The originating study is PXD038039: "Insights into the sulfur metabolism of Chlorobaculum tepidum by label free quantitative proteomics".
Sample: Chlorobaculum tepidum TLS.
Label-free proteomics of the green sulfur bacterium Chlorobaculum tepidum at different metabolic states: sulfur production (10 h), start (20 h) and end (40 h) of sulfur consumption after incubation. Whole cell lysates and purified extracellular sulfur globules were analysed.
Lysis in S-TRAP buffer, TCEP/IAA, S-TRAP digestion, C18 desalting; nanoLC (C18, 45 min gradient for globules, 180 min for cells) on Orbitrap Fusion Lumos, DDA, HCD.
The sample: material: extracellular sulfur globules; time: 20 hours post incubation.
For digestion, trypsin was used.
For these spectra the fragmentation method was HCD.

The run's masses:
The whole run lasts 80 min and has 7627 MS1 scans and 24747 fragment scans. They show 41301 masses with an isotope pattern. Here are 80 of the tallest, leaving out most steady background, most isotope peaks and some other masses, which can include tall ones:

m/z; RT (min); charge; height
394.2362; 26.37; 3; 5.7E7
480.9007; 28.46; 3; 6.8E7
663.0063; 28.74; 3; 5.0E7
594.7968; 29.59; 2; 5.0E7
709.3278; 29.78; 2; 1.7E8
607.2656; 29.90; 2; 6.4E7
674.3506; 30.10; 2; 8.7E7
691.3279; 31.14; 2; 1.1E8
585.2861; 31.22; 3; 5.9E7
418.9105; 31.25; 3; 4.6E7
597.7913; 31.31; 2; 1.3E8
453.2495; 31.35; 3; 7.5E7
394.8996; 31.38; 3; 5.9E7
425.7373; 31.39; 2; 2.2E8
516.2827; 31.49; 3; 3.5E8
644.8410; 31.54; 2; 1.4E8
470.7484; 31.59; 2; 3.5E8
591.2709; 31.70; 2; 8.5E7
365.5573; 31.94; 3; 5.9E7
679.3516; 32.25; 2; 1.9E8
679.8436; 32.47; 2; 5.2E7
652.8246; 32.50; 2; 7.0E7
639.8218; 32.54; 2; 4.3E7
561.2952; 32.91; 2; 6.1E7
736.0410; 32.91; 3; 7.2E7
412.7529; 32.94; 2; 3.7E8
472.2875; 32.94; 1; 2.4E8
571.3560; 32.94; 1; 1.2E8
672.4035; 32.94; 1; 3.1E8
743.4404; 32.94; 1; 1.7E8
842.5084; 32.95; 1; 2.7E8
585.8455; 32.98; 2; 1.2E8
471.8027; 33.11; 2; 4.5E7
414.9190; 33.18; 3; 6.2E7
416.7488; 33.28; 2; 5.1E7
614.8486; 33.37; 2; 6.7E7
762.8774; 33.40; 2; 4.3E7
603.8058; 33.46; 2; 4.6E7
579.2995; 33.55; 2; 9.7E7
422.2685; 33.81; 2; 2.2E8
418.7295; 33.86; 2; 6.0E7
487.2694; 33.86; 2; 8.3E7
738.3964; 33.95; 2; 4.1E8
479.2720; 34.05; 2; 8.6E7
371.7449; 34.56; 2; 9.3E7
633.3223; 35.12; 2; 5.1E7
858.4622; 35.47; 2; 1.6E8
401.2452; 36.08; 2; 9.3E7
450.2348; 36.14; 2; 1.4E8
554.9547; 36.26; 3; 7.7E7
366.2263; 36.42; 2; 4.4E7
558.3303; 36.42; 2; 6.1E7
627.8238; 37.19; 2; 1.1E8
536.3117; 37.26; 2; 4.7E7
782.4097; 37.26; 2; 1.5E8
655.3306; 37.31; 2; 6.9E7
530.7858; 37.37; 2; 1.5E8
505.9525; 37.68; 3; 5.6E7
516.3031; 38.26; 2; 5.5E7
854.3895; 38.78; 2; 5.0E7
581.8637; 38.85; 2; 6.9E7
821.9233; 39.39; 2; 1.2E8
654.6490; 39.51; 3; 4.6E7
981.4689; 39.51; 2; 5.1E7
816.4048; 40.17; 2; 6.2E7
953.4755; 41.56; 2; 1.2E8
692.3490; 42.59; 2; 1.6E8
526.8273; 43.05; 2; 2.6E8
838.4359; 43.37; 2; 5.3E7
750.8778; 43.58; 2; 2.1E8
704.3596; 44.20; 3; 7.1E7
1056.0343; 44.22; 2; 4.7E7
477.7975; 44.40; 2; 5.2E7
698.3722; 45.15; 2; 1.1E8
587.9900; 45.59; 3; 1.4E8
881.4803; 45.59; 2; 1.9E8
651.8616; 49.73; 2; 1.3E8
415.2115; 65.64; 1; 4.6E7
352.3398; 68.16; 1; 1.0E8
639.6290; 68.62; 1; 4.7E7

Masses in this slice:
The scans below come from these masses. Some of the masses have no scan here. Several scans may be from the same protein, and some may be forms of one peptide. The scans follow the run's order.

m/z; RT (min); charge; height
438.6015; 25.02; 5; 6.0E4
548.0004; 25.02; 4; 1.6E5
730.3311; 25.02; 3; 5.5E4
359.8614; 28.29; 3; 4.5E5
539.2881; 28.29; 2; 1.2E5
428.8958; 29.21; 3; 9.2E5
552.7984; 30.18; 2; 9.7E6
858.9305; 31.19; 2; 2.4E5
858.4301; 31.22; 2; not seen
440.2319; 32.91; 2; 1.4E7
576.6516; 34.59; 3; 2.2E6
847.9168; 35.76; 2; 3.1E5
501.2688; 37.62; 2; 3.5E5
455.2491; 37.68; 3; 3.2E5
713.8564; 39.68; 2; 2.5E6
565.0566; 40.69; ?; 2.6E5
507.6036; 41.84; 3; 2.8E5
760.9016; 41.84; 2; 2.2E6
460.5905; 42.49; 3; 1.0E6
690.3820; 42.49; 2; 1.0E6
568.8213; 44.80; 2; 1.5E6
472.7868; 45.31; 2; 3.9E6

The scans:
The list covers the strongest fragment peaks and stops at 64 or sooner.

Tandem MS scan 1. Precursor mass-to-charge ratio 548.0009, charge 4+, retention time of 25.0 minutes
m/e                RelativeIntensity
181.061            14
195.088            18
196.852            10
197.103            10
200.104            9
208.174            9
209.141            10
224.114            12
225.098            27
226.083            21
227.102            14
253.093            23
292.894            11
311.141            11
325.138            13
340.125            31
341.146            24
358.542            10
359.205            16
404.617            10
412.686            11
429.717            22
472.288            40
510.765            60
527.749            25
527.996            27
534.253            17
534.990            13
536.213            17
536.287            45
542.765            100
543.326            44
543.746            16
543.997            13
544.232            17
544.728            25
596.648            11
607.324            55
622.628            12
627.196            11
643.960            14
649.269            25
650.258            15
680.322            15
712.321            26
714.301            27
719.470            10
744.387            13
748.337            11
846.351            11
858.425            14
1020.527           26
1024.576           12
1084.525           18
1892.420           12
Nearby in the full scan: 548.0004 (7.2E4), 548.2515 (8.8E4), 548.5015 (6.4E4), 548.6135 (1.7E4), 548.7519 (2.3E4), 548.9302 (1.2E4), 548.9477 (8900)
Peaks accounted for:
y4 536.29
y5 607.32
y6 744.39
y7 858.43
y7^2+ 429.72
y9 1084.53
y9^2+ 542.77
y12^2+ 712.32
y3-CH4SO 359.21
y4-CH4SO 472.29
y5-CH4SO 543.33
y9-CH4SO 1020.53
y9-CH4SO^2+ 510.77
y9-NH3^2+ 534.25
y12-CH4SO^2+ 680.32
b2-H2O 225.10
b2-NH3 226.08
b6-H2O 649.27
b6-NH3 650.26
b6-H2O^2+ 325.14
b7-H2O 748.34
b10-H2O^2+ 544.23
b10-NH3^2+ 544.73
b13-H2O^2+ 714.30
parent-NH3^4+ 543.75
GH internal 195.09
PE internal 227.10
HD internal 253.09
SHD internal 340.13
PEN internal 341.15
parent-NH3^4+ 13C 544.00
Ranked matches:
#1 QNETGHVSHDPENHALM(ox)TR: fairly high, 90%

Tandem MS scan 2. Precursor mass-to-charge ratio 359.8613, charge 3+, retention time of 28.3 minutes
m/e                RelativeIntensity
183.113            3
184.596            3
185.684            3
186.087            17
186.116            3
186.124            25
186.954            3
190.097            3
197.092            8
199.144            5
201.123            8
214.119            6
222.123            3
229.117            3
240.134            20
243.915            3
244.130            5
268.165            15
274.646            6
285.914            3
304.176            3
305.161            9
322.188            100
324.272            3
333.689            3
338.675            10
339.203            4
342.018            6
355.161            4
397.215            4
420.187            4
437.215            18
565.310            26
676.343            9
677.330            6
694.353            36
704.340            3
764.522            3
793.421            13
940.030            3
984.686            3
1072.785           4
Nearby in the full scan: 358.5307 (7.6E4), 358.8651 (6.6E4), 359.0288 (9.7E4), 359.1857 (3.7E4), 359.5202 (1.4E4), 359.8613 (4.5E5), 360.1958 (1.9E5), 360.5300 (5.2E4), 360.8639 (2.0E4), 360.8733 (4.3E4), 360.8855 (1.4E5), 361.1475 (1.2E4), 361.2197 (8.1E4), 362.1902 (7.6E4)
Peaks accounted for:
y2 322.19
y3 437.22
y4 565.31
y5 694.35
y6 793.42
y6^2+ 397.22
b2 186.09
y2-H2O 304.18
y2-NH3 305.16
y3-NH3 420.19
y4-NH3^2+ 274.65
y5-H2O 676.34
y5-NH3 677.33
y5-H2O^2+ 338.68
NV-CO internal 186.12
VV internal 199.14
VE-CO internal 201.12
NV internal 214.12
VE internal 229.12
KD internal 244.13
Ranked matches:
#1 ANVVEKDFR: high, 99%

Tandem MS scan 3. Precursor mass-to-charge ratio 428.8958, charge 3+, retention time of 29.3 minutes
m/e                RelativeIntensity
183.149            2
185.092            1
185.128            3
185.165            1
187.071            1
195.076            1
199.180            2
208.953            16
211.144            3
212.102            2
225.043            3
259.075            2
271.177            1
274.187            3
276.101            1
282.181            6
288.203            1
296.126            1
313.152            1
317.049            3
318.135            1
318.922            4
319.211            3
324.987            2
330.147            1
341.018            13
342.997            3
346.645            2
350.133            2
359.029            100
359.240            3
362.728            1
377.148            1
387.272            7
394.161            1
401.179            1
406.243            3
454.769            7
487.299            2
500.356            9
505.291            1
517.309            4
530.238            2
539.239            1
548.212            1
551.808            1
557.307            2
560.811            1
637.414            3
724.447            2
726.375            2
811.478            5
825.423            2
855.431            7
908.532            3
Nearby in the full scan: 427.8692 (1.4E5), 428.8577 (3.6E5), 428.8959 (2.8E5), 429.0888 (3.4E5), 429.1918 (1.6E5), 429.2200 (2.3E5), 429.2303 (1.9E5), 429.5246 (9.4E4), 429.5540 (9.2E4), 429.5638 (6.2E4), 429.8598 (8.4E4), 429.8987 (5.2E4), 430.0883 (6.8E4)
Peaks accounted for:
y2 274.19
y3 387.27
y4 500.36
y5 637.41
y5^2+ 319.21
y6 724.45
y6^2+ 362.73
y7 811.48
y7^2+ 406.24
y8 908.53
y8^2+ 454.77
y9^2+ 505.29
b2 276.10
b3 377.15
y10-NH3^2+ 560.81
b2-CH4SO 212.10
b2-NH3 259.08
b3-CH4SO 313.15
Ranked matches:
#1 M(ox)QTPSSHIIVR: high, 99%

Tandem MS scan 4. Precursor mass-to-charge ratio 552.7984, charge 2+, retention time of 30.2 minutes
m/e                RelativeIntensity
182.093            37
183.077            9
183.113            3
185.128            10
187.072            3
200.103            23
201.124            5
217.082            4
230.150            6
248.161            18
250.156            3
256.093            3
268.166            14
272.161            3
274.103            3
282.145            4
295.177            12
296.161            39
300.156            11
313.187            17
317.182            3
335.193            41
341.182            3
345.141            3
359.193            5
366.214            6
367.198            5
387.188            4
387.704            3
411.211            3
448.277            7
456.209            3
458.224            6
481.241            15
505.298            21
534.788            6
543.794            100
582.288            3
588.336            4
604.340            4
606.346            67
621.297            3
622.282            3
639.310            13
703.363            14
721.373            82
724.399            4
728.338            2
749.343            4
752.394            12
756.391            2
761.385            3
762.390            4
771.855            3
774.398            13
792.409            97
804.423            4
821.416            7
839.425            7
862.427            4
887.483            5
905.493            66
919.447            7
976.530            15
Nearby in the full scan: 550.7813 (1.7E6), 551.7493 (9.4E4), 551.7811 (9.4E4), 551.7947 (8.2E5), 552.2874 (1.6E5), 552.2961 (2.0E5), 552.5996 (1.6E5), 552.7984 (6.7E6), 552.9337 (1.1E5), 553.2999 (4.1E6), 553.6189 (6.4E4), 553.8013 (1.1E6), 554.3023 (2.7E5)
Peaks accounted for:
y2 248.16
y3 335.19
y4 448.28
y5 505.30
y6 606.35
y7 721.37
y8 792.41
y9 905.49
y10 976.53
b2 200.10
b3 313.19
y2-H2O 230.15
y3-H2O 317.18
y6-H2O 588.34
y7-H2O 703.36
y8-H2O 774.40
y8-H2O^2+ 387.70
y9-H2O 887.48
b2-H2O 182.09
b2-NH3 183.08
b3-H2O 295.18
b3-NH3 296.16
b4-H2O 366.21
b4-NH3 367.20
b5-H2O 481.24
b6-H2O 582.29
b7-H2O 639.31
b8-H2O 752.39
b9-H2O 839.43
parent-H2O^2+ 543.79
LS-H2O internal 183.11
AL internal 185.13
AD internal 187.07
LS internal 201.12
DT internal 217.08
DTG-H2O internal 256.09
TGL internal 272.16
DTG internal 274.10
LAD internal 300.16
ADTG internal 345.14
TGLS internal 359.19
DTGL internal 387.19
Ranked matches:
#1 QALADTGLSTK: high, 99%

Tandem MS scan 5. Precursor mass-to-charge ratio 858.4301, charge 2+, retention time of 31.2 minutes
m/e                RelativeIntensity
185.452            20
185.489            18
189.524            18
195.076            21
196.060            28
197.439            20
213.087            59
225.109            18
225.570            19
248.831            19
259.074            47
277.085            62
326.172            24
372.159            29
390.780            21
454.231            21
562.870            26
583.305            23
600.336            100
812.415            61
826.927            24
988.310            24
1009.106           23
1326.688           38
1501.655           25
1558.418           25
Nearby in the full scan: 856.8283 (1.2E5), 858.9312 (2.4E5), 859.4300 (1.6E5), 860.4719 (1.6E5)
Peaks accounted for:
y5 600.34
y7 812.42
y12 1326.69
b2 277.09
y5-NH3 583.31
b2-CH4SO 213.09
b2-H2O 259.07
b3-CH4SO 326.17
b3-H2O 372.16
PDLQ internal 454.23
Ranked matches:
#1 EM(ox)ISEAVKPDPDLQK: fairly high, 90%

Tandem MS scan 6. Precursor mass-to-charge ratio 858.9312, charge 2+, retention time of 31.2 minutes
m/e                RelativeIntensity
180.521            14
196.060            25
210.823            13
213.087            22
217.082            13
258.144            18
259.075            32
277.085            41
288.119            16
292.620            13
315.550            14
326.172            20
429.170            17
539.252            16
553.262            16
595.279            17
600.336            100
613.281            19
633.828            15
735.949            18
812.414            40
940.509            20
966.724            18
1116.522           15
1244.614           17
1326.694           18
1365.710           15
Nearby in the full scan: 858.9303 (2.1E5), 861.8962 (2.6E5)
Peaks accounted for:
y5 600.34
y7 812.41
y8 940.51
y12 1326.69
b2 277.09
b10 1116.52
y2-NH3 258.14
b2-CH4SO 213.09
b2-H2O 259.08
b3-CH4SO 326.17
b6-CH4SO 613.28
SE internal 217.08
SEA internal 288.12
Ranked matches:
#1 EM(ox)ISEAVKPDPDLQK as its M+1 isotope: fairly high, 90%

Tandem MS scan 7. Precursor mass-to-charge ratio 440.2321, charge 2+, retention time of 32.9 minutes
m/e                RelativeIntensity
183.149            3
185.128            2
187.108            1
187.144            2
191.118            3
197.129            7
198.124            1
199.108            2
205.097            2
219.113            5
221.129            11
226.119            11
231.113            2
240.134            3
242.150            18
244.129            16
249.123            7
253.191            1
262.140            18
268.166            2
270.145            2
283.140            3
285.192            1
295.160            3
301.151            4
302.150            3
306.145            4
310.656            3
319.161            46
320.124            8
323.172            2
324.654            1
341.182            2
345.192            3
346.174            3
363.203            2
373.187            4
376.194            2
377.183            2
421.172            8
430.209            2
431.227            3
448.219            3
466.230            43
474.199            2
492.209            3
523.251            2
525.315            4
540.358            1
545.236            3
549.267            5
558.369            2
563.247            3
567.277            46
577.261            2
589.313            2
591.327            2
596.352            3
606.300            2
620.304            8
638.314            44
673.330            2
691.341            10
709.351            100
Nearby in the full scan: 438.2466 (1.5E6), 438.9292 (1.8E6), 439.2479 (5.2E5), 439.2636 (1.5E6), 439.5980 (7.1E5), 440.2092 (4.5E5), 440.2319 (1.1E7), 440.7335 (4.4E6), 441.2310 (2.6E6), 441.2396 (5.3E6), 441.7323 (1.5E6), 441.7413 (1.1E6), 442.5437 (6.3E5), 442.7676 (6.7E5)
Peaks accounted for:
y2 262.14
y3 319.16
y4 466.23
y5 567.28
y6 638.31
y7 709.35
b3 242.15
y2-H2O 244.13
y3-H2O 301.15
y4-H2O 448.22
y5-H2O 549.27
y6-H2O 620.30
y6-H2O^2+ 310.66
y7-H2O 691.34
y7-H2O^2+ 346.17
parent-H2O^2+ 431.23
LA internal 185.13
FG internal 205.10
TF-CO internal 221.13
TF-H2O internal 231.11
TF internal 249.12
TFG internal 306.15
FGD internal 320.12
ATFG internal 377.18
TFGD internal 421.17
Ranked matches:
#1 GLAATFGDK: high, 99%

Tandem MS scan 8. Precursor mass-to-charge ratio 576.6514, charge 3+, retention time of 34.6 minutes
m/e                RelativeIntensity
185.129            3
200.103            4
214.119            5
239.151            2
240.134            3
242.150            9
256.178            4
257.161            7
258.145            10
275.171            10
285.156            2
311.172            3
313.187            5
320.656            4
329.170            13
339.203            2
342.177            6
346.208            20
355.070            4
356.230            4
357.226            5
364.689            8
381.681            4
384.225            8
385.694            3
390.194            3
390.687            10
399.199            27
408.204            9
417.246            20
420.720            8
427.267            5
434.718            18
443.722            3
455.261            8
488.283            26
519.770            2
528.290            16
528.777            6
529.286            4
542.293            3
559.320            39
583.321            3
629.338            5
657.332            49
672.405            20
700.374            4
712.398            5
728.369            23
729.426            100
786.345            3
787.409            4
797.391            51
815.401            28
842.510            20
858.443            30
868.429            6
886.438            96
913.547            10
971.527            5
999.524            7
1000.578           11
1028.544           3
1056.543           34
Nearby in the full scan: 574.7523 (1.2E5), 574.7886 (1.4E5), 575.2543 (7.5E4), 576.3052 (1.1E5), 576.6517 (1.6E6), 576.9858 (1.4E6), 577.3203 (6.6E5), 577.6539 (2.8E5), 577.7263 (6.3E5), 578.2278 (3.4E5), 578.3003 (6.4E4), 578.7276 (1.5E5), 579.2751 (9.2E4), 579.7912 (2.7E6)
Peaks accounted for:
y2 275.17
y3 346.21
y4 417.25
y5 488.28
y6 559.32
y7 672.41
y8 729.43
y9 842.51
y10 913.55
y11 1000.58
b2 256.18
b3 357.23
b5 528.29
b6 657.33
b6^2+ 329.17
b7 728.37
b7^2+ 364.69
b8 815.40
b8^2+ 408.20
b9 886.44
b9^2+ 443.72
b10 999.52
b11 1056.54
b11^2+ 528.78
y2-H2O 257.16
y2-NH3 258.15
y6-NH3 542.29
y8-NH3 712.40
b2-NH3 239.15
b6-NH3^2+ 320.66
b8-H2O 797.39
b8-H2O^2+ 399.20
b9-H2O 868.43
b9-H2O^2+ 434.72
b11-H2O^2+ 519.77
a6 629.34
a7 700.37
a8 787.41
a9 858.44
a10 971.53
a11 1028.54
AI internal 185.13
AQ internal 200.10
AAA internal 214.12
AIG internal 242.15
AAAA internal 285.16
GLAA internal 313.19
AAAQ internal 342.18
Ranked matches:
#1 RVTGNEASAIGLAAAAQK: high, 99%

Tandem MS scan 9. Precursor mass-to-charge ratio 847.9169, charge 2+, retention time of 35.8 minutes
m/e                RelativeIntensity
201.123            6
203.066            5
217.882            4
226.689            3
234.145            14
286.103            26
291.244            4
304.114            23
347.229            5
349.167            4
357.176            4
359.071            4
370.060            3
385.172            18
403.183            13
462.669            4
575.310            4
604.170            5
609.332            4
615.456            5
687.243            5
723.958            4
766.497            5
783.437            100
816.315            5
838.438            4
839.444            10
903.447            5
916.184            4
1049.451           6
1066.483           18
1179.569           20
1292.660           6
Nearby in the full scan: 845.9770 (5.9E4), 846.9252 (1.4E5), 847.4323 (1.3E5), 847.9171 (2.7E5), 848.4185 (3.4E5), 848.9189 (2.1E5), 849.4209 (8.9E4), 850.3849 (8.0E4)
Peaks accounted for:
y2 234.15
y3 347.23
y5 609.33
y9 1066.48
y10 1179.57
y11 1292.66
b2 203.07
b3 304.11
b4 403.18
y9-NH3 1049.45
b3-H2O 286.10
b4-H2O 385.17
TV internal 201.12
Ranked matches:
#1 SDTVILNNNDM(diox)VISK: fairly high, 85%

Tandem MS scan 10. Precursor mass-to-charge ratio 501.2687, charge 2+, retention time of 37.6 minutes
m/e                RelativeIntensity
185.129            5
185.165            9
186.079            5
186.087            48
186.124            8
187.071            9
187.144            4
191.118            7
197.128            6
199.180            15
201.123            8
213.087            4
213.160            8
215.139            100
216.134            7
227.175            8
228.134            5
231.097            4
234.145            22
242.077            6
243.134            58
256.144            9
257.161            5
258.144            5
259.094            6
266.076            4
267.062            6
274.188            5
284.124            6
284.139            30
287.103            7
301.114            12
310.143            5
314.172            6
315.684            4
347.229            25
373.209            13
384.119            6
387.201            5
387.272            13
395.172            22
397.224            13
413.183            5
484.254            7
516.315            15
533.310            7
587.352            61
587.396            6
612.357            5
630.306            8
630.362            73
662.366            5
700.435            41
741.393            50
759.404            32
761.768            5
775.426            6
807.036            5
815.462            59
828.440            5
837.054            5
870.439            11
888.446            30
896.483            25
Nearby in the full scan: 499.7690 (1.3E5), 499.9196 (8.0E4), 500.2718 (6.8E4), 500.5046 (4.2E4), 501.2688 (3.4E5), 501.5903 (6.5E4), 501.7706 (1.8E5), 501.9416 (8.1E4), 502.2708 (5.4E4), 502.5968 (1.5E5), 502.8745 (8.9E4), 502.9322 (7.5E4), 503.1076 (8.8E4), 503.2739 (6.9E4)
Peaks accounted for:
y2 234.15
y3 347.23
y4 533.31
y5 630.36
y5^2+ 315.68
y6 759.40
y7 888.45
b2 243.13
y2-H2O 216.13
y5-H2O 612.36
y6-H2O 741.39
y7-H2O 870.44
a2 215.14
LS internal 201.12
EE-CO internal 231.10
PW-CO internal 256.14
EE internal 259.09
PW internal 284.14
WLS internal 387.20
EPW-H2O internal 395.17
PWL internal 397.22
EPW internal 413.18
PWLS internal 484.25
Ranked matches:
#1 LEEPWLSK: high, 99%
Probably mixed in: NADIAELVR, 2+, precursor 500.77. Ions: b2 186.09, y2 274.19, b3 301.11, y3 387.27, y4 516.32, y5 587.35, y6 700.44, y7 815.46

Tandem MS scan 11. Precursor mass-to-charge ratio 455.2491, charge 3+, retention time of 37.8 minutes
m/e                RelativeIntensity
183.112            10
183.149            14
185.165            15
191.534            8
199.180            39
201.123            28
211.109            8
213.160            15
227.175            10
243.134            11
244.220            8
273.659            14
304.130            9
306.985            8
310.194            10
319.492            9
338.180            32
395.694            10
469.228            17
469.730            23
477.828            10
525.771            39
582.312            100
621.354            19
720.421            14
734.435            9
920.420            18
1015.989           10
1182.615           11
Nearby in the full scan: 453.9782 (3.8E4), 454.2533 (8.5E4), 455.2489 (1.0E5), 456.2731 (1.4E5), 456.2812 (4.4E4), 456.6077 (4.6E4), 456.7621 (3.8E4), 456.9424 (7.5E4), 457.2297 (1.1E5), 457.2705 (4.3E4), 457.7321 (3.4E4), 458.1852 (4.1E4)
Peaks accounted for:
y4^2+ 273.66
y5^2+ 338.18
y6^2+ 395.69
y7^2+ 469.23
y8^2+ 525.77
y9^2+ 582.31
b2 201.12
y7-NH3 920.42
b2-H2O 183.11
VL-CO internal 185.17
LL-CO internal 199.18
VL internal 213.16
LL internal 227.18
Ranked matches:
#1 TVLLFDENTRR: high, 99%

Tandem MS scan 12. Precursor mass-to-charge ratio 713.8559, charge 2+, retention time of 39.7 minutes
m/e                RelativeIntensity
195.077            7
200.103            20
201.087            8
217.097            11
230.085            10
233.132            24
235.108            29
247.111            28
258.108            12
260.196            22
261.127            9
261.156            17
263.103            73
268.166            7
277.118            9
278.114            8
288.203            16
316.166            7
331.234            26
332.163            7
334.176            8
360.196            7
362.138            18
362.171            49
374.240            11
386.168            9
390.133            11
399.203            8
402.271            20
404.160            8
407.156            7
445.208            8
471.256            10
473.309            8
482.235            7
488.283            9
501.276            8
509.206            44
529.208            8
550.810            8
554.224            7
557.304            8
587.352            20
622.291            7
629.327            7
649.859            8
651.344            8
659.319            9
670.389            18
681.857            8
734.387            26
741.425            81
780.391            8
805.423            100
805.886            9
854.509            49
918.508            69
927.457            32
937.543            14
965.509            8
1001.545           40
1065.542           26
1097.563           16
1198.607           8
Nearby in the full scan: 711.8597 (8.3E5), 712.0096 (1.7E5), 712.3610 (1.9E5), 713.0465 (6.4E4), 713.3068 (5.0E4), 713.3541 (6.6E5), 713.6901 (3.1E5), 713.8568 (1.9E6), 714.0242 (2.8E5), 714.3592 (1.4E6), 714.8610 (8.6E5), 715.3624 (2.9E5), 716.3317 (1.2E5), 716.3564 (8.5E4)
Peaks accounted for:
y2 260.20
y3 331.23
y4 402.27
y5 473.31
y6 587.35
y7 734.39
y8 805.42
y9 918.51
y10 1065.54
b2 263.10
b3 362.17
b4 509.21
b5 622.29
y7-CH4SO 670.39
y8-CH4SO 741.43
y9-CH4SO 854.51
y10-CH4SO 1001.55
b4-CH4SO 445.21
b6-CH4SO 629.33
a2 235.11
a3 334.18
parent-CH4SO^2+ 681.86
M(ox)I-CO internal 233.13
VM(ox) internal 247.11
M(ox)I internal 261.13
M(ox)IA internal 332.16
VM(ox)I internal 360.20
DVM(ox) internal 362.14
AM(ox)NA internal 404.16
Ranked matches:
#1 FDVM(ox)IAM(ox)NAAALK: high, 99%
Probably mixed in: AGAEGIFEYNINK, 2+, precursor 713.35. Ions: b3 200.10, y2 261.16, y3 374.24, b5 386.17, y4 488.28, y5 651.34, y6 780.39, y7 927.46, y9 1097.56

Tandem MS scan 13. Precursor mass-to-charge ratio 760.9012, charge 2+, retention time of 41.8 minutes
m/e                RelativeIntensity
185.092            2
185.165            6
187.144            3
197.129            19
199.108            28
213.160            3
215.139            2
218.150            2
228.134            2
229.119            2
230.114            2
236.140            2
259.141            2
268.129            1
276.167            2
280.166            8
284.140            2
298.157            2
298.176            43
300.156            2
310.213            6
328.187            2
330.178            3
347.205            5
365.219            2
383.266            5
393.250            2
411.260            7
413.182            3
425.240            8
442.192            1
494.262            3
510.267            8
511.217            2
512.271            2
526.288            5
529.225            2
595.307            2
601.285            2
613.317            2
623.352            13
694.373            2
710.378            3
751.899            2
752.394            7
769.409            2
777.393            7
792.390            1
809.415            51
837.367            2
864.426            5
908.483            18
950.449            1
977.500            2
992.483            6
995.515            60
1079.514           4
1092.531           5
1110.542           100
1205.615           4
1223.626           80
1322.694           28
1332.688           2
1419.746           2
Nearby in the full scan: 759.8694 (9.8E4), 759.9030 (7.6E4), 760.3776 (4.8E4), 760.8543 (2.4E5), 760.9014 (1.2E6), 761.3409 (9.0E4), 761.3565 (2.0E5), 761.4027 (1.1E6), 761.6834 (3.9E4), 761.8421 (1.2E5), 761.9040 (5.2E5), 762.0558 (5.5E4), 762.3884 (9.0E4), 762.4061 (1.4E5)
Peaks accounted for:
y2 276.17
y3 347.21
y4 510.27
y5 623.35
y6 752.39
y7 809.42
y8 908.48
y9 995.52
y10 1110.54
y11 1223.63
y12 1322.69
y13 1419.75
y13^2+ 710.38
b2 199.11
b3 298.18
b4 411.26
b5 526.29
b6 613.32
b8 769.41
y2-NH3 259.14
y3-NH3 330.18
y7-NH3 792.39
y9-H2O 977.50
y10-H2O 1092.53
y11-H2O 1205.62
b3-H2O 280.17
b4-H2O 393.25
b6-H2O 595.31
b7-H2O 694.37
a4 383.27
parent-H2O^2+ 751.90
VI-CO internal 185.17
PV internal 197.13
VI internal 213.16
ID internal 229.12
GEL internal 300.16
PVI internal 310.21
VID internal 328.19
PVID internal 425.24
PVIDS internal 512.27
Ranked matches:
#1 TPVIDSVGELYATR: high, 99%

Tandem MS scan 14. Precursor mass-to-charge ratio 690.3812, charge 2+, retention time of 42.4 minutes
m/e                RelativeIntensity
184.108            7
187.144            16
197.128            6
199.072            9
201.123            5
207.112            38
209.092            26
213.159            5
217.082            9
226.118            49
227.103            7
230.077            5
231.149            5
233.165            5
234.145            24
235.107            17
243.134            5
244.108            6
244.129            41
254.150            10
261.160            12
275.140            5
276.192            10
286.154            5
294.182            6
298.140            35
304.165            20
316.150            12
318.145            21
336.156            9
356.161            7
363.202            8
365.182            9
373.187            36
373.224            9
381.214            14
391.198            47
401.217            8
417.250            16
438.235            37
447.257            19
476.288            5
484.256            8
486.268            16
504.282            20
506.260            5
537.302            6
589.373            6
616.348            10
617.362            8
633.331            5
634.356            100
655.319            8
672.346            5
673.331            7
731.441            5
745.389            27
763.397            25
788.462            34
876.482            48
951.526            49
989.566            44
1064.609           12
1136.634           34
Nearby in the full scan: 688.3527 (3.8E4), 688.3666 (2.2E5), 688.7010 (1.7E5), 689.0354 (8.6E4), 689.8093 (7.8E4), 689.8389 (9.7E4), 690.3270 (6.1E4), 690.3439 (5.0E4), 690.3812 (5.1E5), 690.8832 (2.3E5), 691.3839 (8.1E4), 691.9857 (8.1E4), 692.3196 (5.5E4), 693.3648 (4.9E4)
Peaks accounted for:
y2 234.15
y3 381.21
y4 438.24
y5 537.30
y6 634.36
y7 763.40
y8 876.48
y9 989.57
y10 1136.63
b2 244.13
b3 391.20
b4 504.28
b5 617.36
y6-H2O 616.35
y7-H2O 745.39
b2-H2O 226.12
b2-NH3 227.10
b3-H2O 373.19
b4-H2O 486.27
a3 363.20
a4 476.29
a5 589.37
PV internal 197.13
FS-CO internal 207.11
FL-CO internal 233.17
FS internal 235.11
IE internal 243.13
PVG internal 254.15
FL internal 261.16
VGF internal 304.17
PVGF internal 401.22
Ranked matches:
#1 DKFLIEPVGFSK: high, 99%

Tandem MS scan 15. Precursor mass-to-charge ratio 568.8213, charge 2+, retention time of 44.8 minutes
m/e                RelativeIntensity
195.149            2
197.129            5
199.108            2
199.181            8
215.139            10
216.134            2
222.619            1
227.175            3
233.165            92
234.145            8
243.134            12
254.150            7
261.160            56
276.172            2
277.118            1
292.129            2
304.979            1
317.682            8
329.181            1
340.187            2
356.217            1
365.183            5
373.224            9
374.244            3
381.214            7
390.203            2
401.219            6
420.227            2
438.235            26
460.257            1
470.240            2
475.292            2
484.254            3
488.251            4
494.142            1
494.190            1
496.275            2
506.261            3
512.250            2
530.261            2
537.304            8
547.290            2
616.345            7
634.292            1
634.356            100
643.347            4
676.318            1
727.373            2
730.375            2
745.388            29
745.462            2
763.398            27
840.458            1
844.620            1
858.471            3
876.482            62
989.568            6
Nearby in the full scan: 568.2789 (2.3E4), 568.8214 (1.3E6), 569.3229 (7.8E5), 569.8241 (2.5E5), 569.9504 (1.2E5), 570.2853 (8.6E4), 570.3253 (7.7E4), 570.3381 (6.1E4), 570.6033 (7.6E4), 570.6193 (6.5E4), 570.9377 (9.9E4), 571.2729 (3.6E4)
Against scan 14, this peptide measures about 243.12 Da lighter. The peaks in common include scan 14's y2, y3, y4, y5, y6, y7, y8 and y9. Shifted by that mass: scan 14's b4 to 261.16 (b2 here), b5 to 374.24 (b3 here).
Peaks accounted for:
y2 234.15
y3 381.21
y4 438.24
y5 537.30
y6 634.36
y6^2+ 317.68
y7 763.40
y8 876.48
y9 989.57
b2 261.16
b3 374.24
y2-H2O 216.13
y4-H2O 420.23
y6-H2O 616.35
y7-H2O 745.39
y8-H2O 858.47
a2 233.17
PV internal 197.13
LI-CO internal 199.18
IE-CO internal 215.14
LI internal 227.18
IE internal 243.13
PVG internal 254.15
GFS internal 292.13
IEP internal 340.19
LIE internal 356.22
PVGF internal 401.22
PVGFS internal 488.25
Ranked matches:
#1 FLIEPVGFSK: high, 99%

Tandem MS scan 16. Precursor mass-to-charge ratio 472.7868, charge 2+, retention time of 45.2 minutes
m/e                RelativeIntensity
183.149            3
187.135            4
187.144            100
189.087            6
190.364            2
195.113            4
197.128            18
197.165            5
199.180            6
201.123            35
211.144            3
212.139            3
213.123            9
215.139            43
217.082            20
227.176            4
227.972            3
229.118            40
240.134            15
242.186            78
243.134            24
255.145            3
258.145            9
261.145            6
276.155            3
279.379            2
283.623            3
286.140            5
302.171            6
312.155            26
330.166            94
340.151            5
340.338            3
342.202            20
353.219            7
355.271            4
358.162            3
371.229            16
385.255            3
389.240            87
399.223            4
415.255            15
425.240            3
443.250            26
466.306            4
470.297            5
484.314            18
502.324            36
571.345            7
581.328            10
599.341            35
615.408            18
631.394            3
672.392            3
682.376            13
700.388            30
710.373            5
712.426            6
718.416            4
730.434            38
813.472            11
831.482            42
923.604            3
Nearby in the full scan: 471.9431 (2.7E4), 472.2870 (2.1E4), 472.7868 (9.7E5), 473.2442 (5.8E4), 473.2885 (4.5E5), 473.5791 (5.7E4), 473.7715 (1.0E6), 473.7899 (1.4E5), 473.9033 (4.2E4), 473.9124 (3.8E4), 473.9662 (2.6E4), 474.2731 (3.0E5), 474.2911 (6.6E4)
Peaks accounted for:
y2 261.15
y3 389.24
y4 502.32
y5 615.41
y6 730.43
y7 831.48
b2 215.14
b3 330.17
b4 443.25
b7 813.47
y2-H2O 243.13
y3-H2O 371.23
y4-H2O 484.31
y6-H2O 712.43
b2-H2O 197.13
b3-H2O 312.16
b4-H2O 425.24
a2 187.14
a3 302.17
a4 415.26
TD-CO internal 189.09
IL-CO internal 199.18
DI-CO internal 201.12
TD internal 217.08
IL internal 227.18
DI internal 229.12
KE-H2O internal 240.13
LK internal 242.19
KE internal 258.15
DIL internal 342.20
ILK internal 355.27
DILK internal 470.30
Ranked matches:
#1 ITDILKEL: high, 99%

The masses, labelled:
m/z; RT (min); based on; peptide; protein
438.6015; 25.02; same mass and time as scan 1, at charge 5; QNETGHVSHDPENHALM(ox)TR; Alpha oxoglutarate ferredoxin oxidoreductase, alpha subunit (Q8KG07)
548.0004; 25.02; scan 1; QNETGHVSHDPENHALM(ox)TR; Alpha oxoglutarate ferredoxin oxidoreductase, alpha subunit (Q8KG07)
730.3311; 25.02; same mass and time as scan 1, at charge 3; QNETGHVSHDPENHALM(ox)TR; Alpha oxoglutarate ferredoxin oxidoreductase, alpha subunit (Q8KG07)
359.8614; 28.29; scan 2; ANVVEKDFR; aroB
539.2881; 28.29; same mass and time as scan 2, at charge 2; ANVVEKDFR; aroB
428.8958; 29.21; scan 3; M(ox)QTPSSHIIVR; aroB
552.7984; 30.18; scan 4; QALADTGLSTK; Alpha oxoglutarate ferredoxin oxidoreductase, alpha subunit (Q8KG07)
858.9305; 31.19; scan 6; EM(ox)ISEAVKPDPDLQK as its M+1 isotope; Periplasmic heavy metal sensor (Q8KFP6)
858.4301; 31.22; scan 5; EM(ox)ISEAVKPDPDLQK; Periplasmic heavy metal sensor (Q8KFP6)
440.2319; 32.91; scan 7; GLAATFGDK; Cytochrome c, putative (Q8KBS9)
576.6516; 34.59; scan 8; RVTGNEASAIGLAAAAQK; Alpha oxoglutarate ferredoxin oxidoreductase, alpha subunit (Q8KG07)
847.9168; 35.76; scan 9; SDTVILNNNDM(diox)VISK; Alpha oxoglutarate ferredoxin oxidoreductase, alpha subunit (Q8KG07)
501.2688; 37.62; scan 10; LEEPWLSK; aroB
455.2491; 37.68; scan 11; TVLLFDENTRR; aroB
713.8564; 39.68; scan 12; FDVM(ox)IAM(ox)NAAALK; Alpha oxoglutarate ferredoxin oxidoreductase, alpha subunit (Q8KG07)
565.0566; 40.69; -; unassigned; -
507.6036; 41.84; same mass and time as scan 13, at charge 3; TPVIDSVGELYATR; aroB
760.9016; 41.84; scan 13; TPVIDSVGELYATR; aroB
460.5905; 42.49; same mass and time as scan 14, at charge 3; DKFLIEPVGFSK; Alpha oxoglutarate ferredoxin oxidoreductase, alpha subunit (Q8KG07)
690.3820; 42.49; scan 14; DKFLIEPVGFSK; Alpha oxoglutarate ferredoxin oxidoreductase, alpha subunit (Q8KG07)
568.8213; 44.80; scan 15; FLIEPVGFSK; Alpha oxoglutarate ferredoxin oxidoreductase, alpha subunit (Q8KG07)
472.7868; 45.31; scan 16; ITDILKEL; Alpha oxoglutarate ferredoxin oxidoreductase, alpha subunit (Q8KG07)

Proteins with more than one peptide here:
- Scans 1, 4, 8, 9, 12, 14, 15 and 16: 8 peptides of Alpha oxoglutarate ferredoxin oxidoreductase, alpha subunit (CT0163, Q8KG07). These scans cover residues 2-16, 88-100, 157-167, 247-264, 482-500, 594-605 and 620-627 of its 627 residues.
- Scans 2, 3, 10, 11 and 13: 5 peptides of 3-dehydroquinate synthase (aroB, Q8KCK9). These scans cover residues 1-25, 31-41, 204-211 and 221-229 of its 368 residues.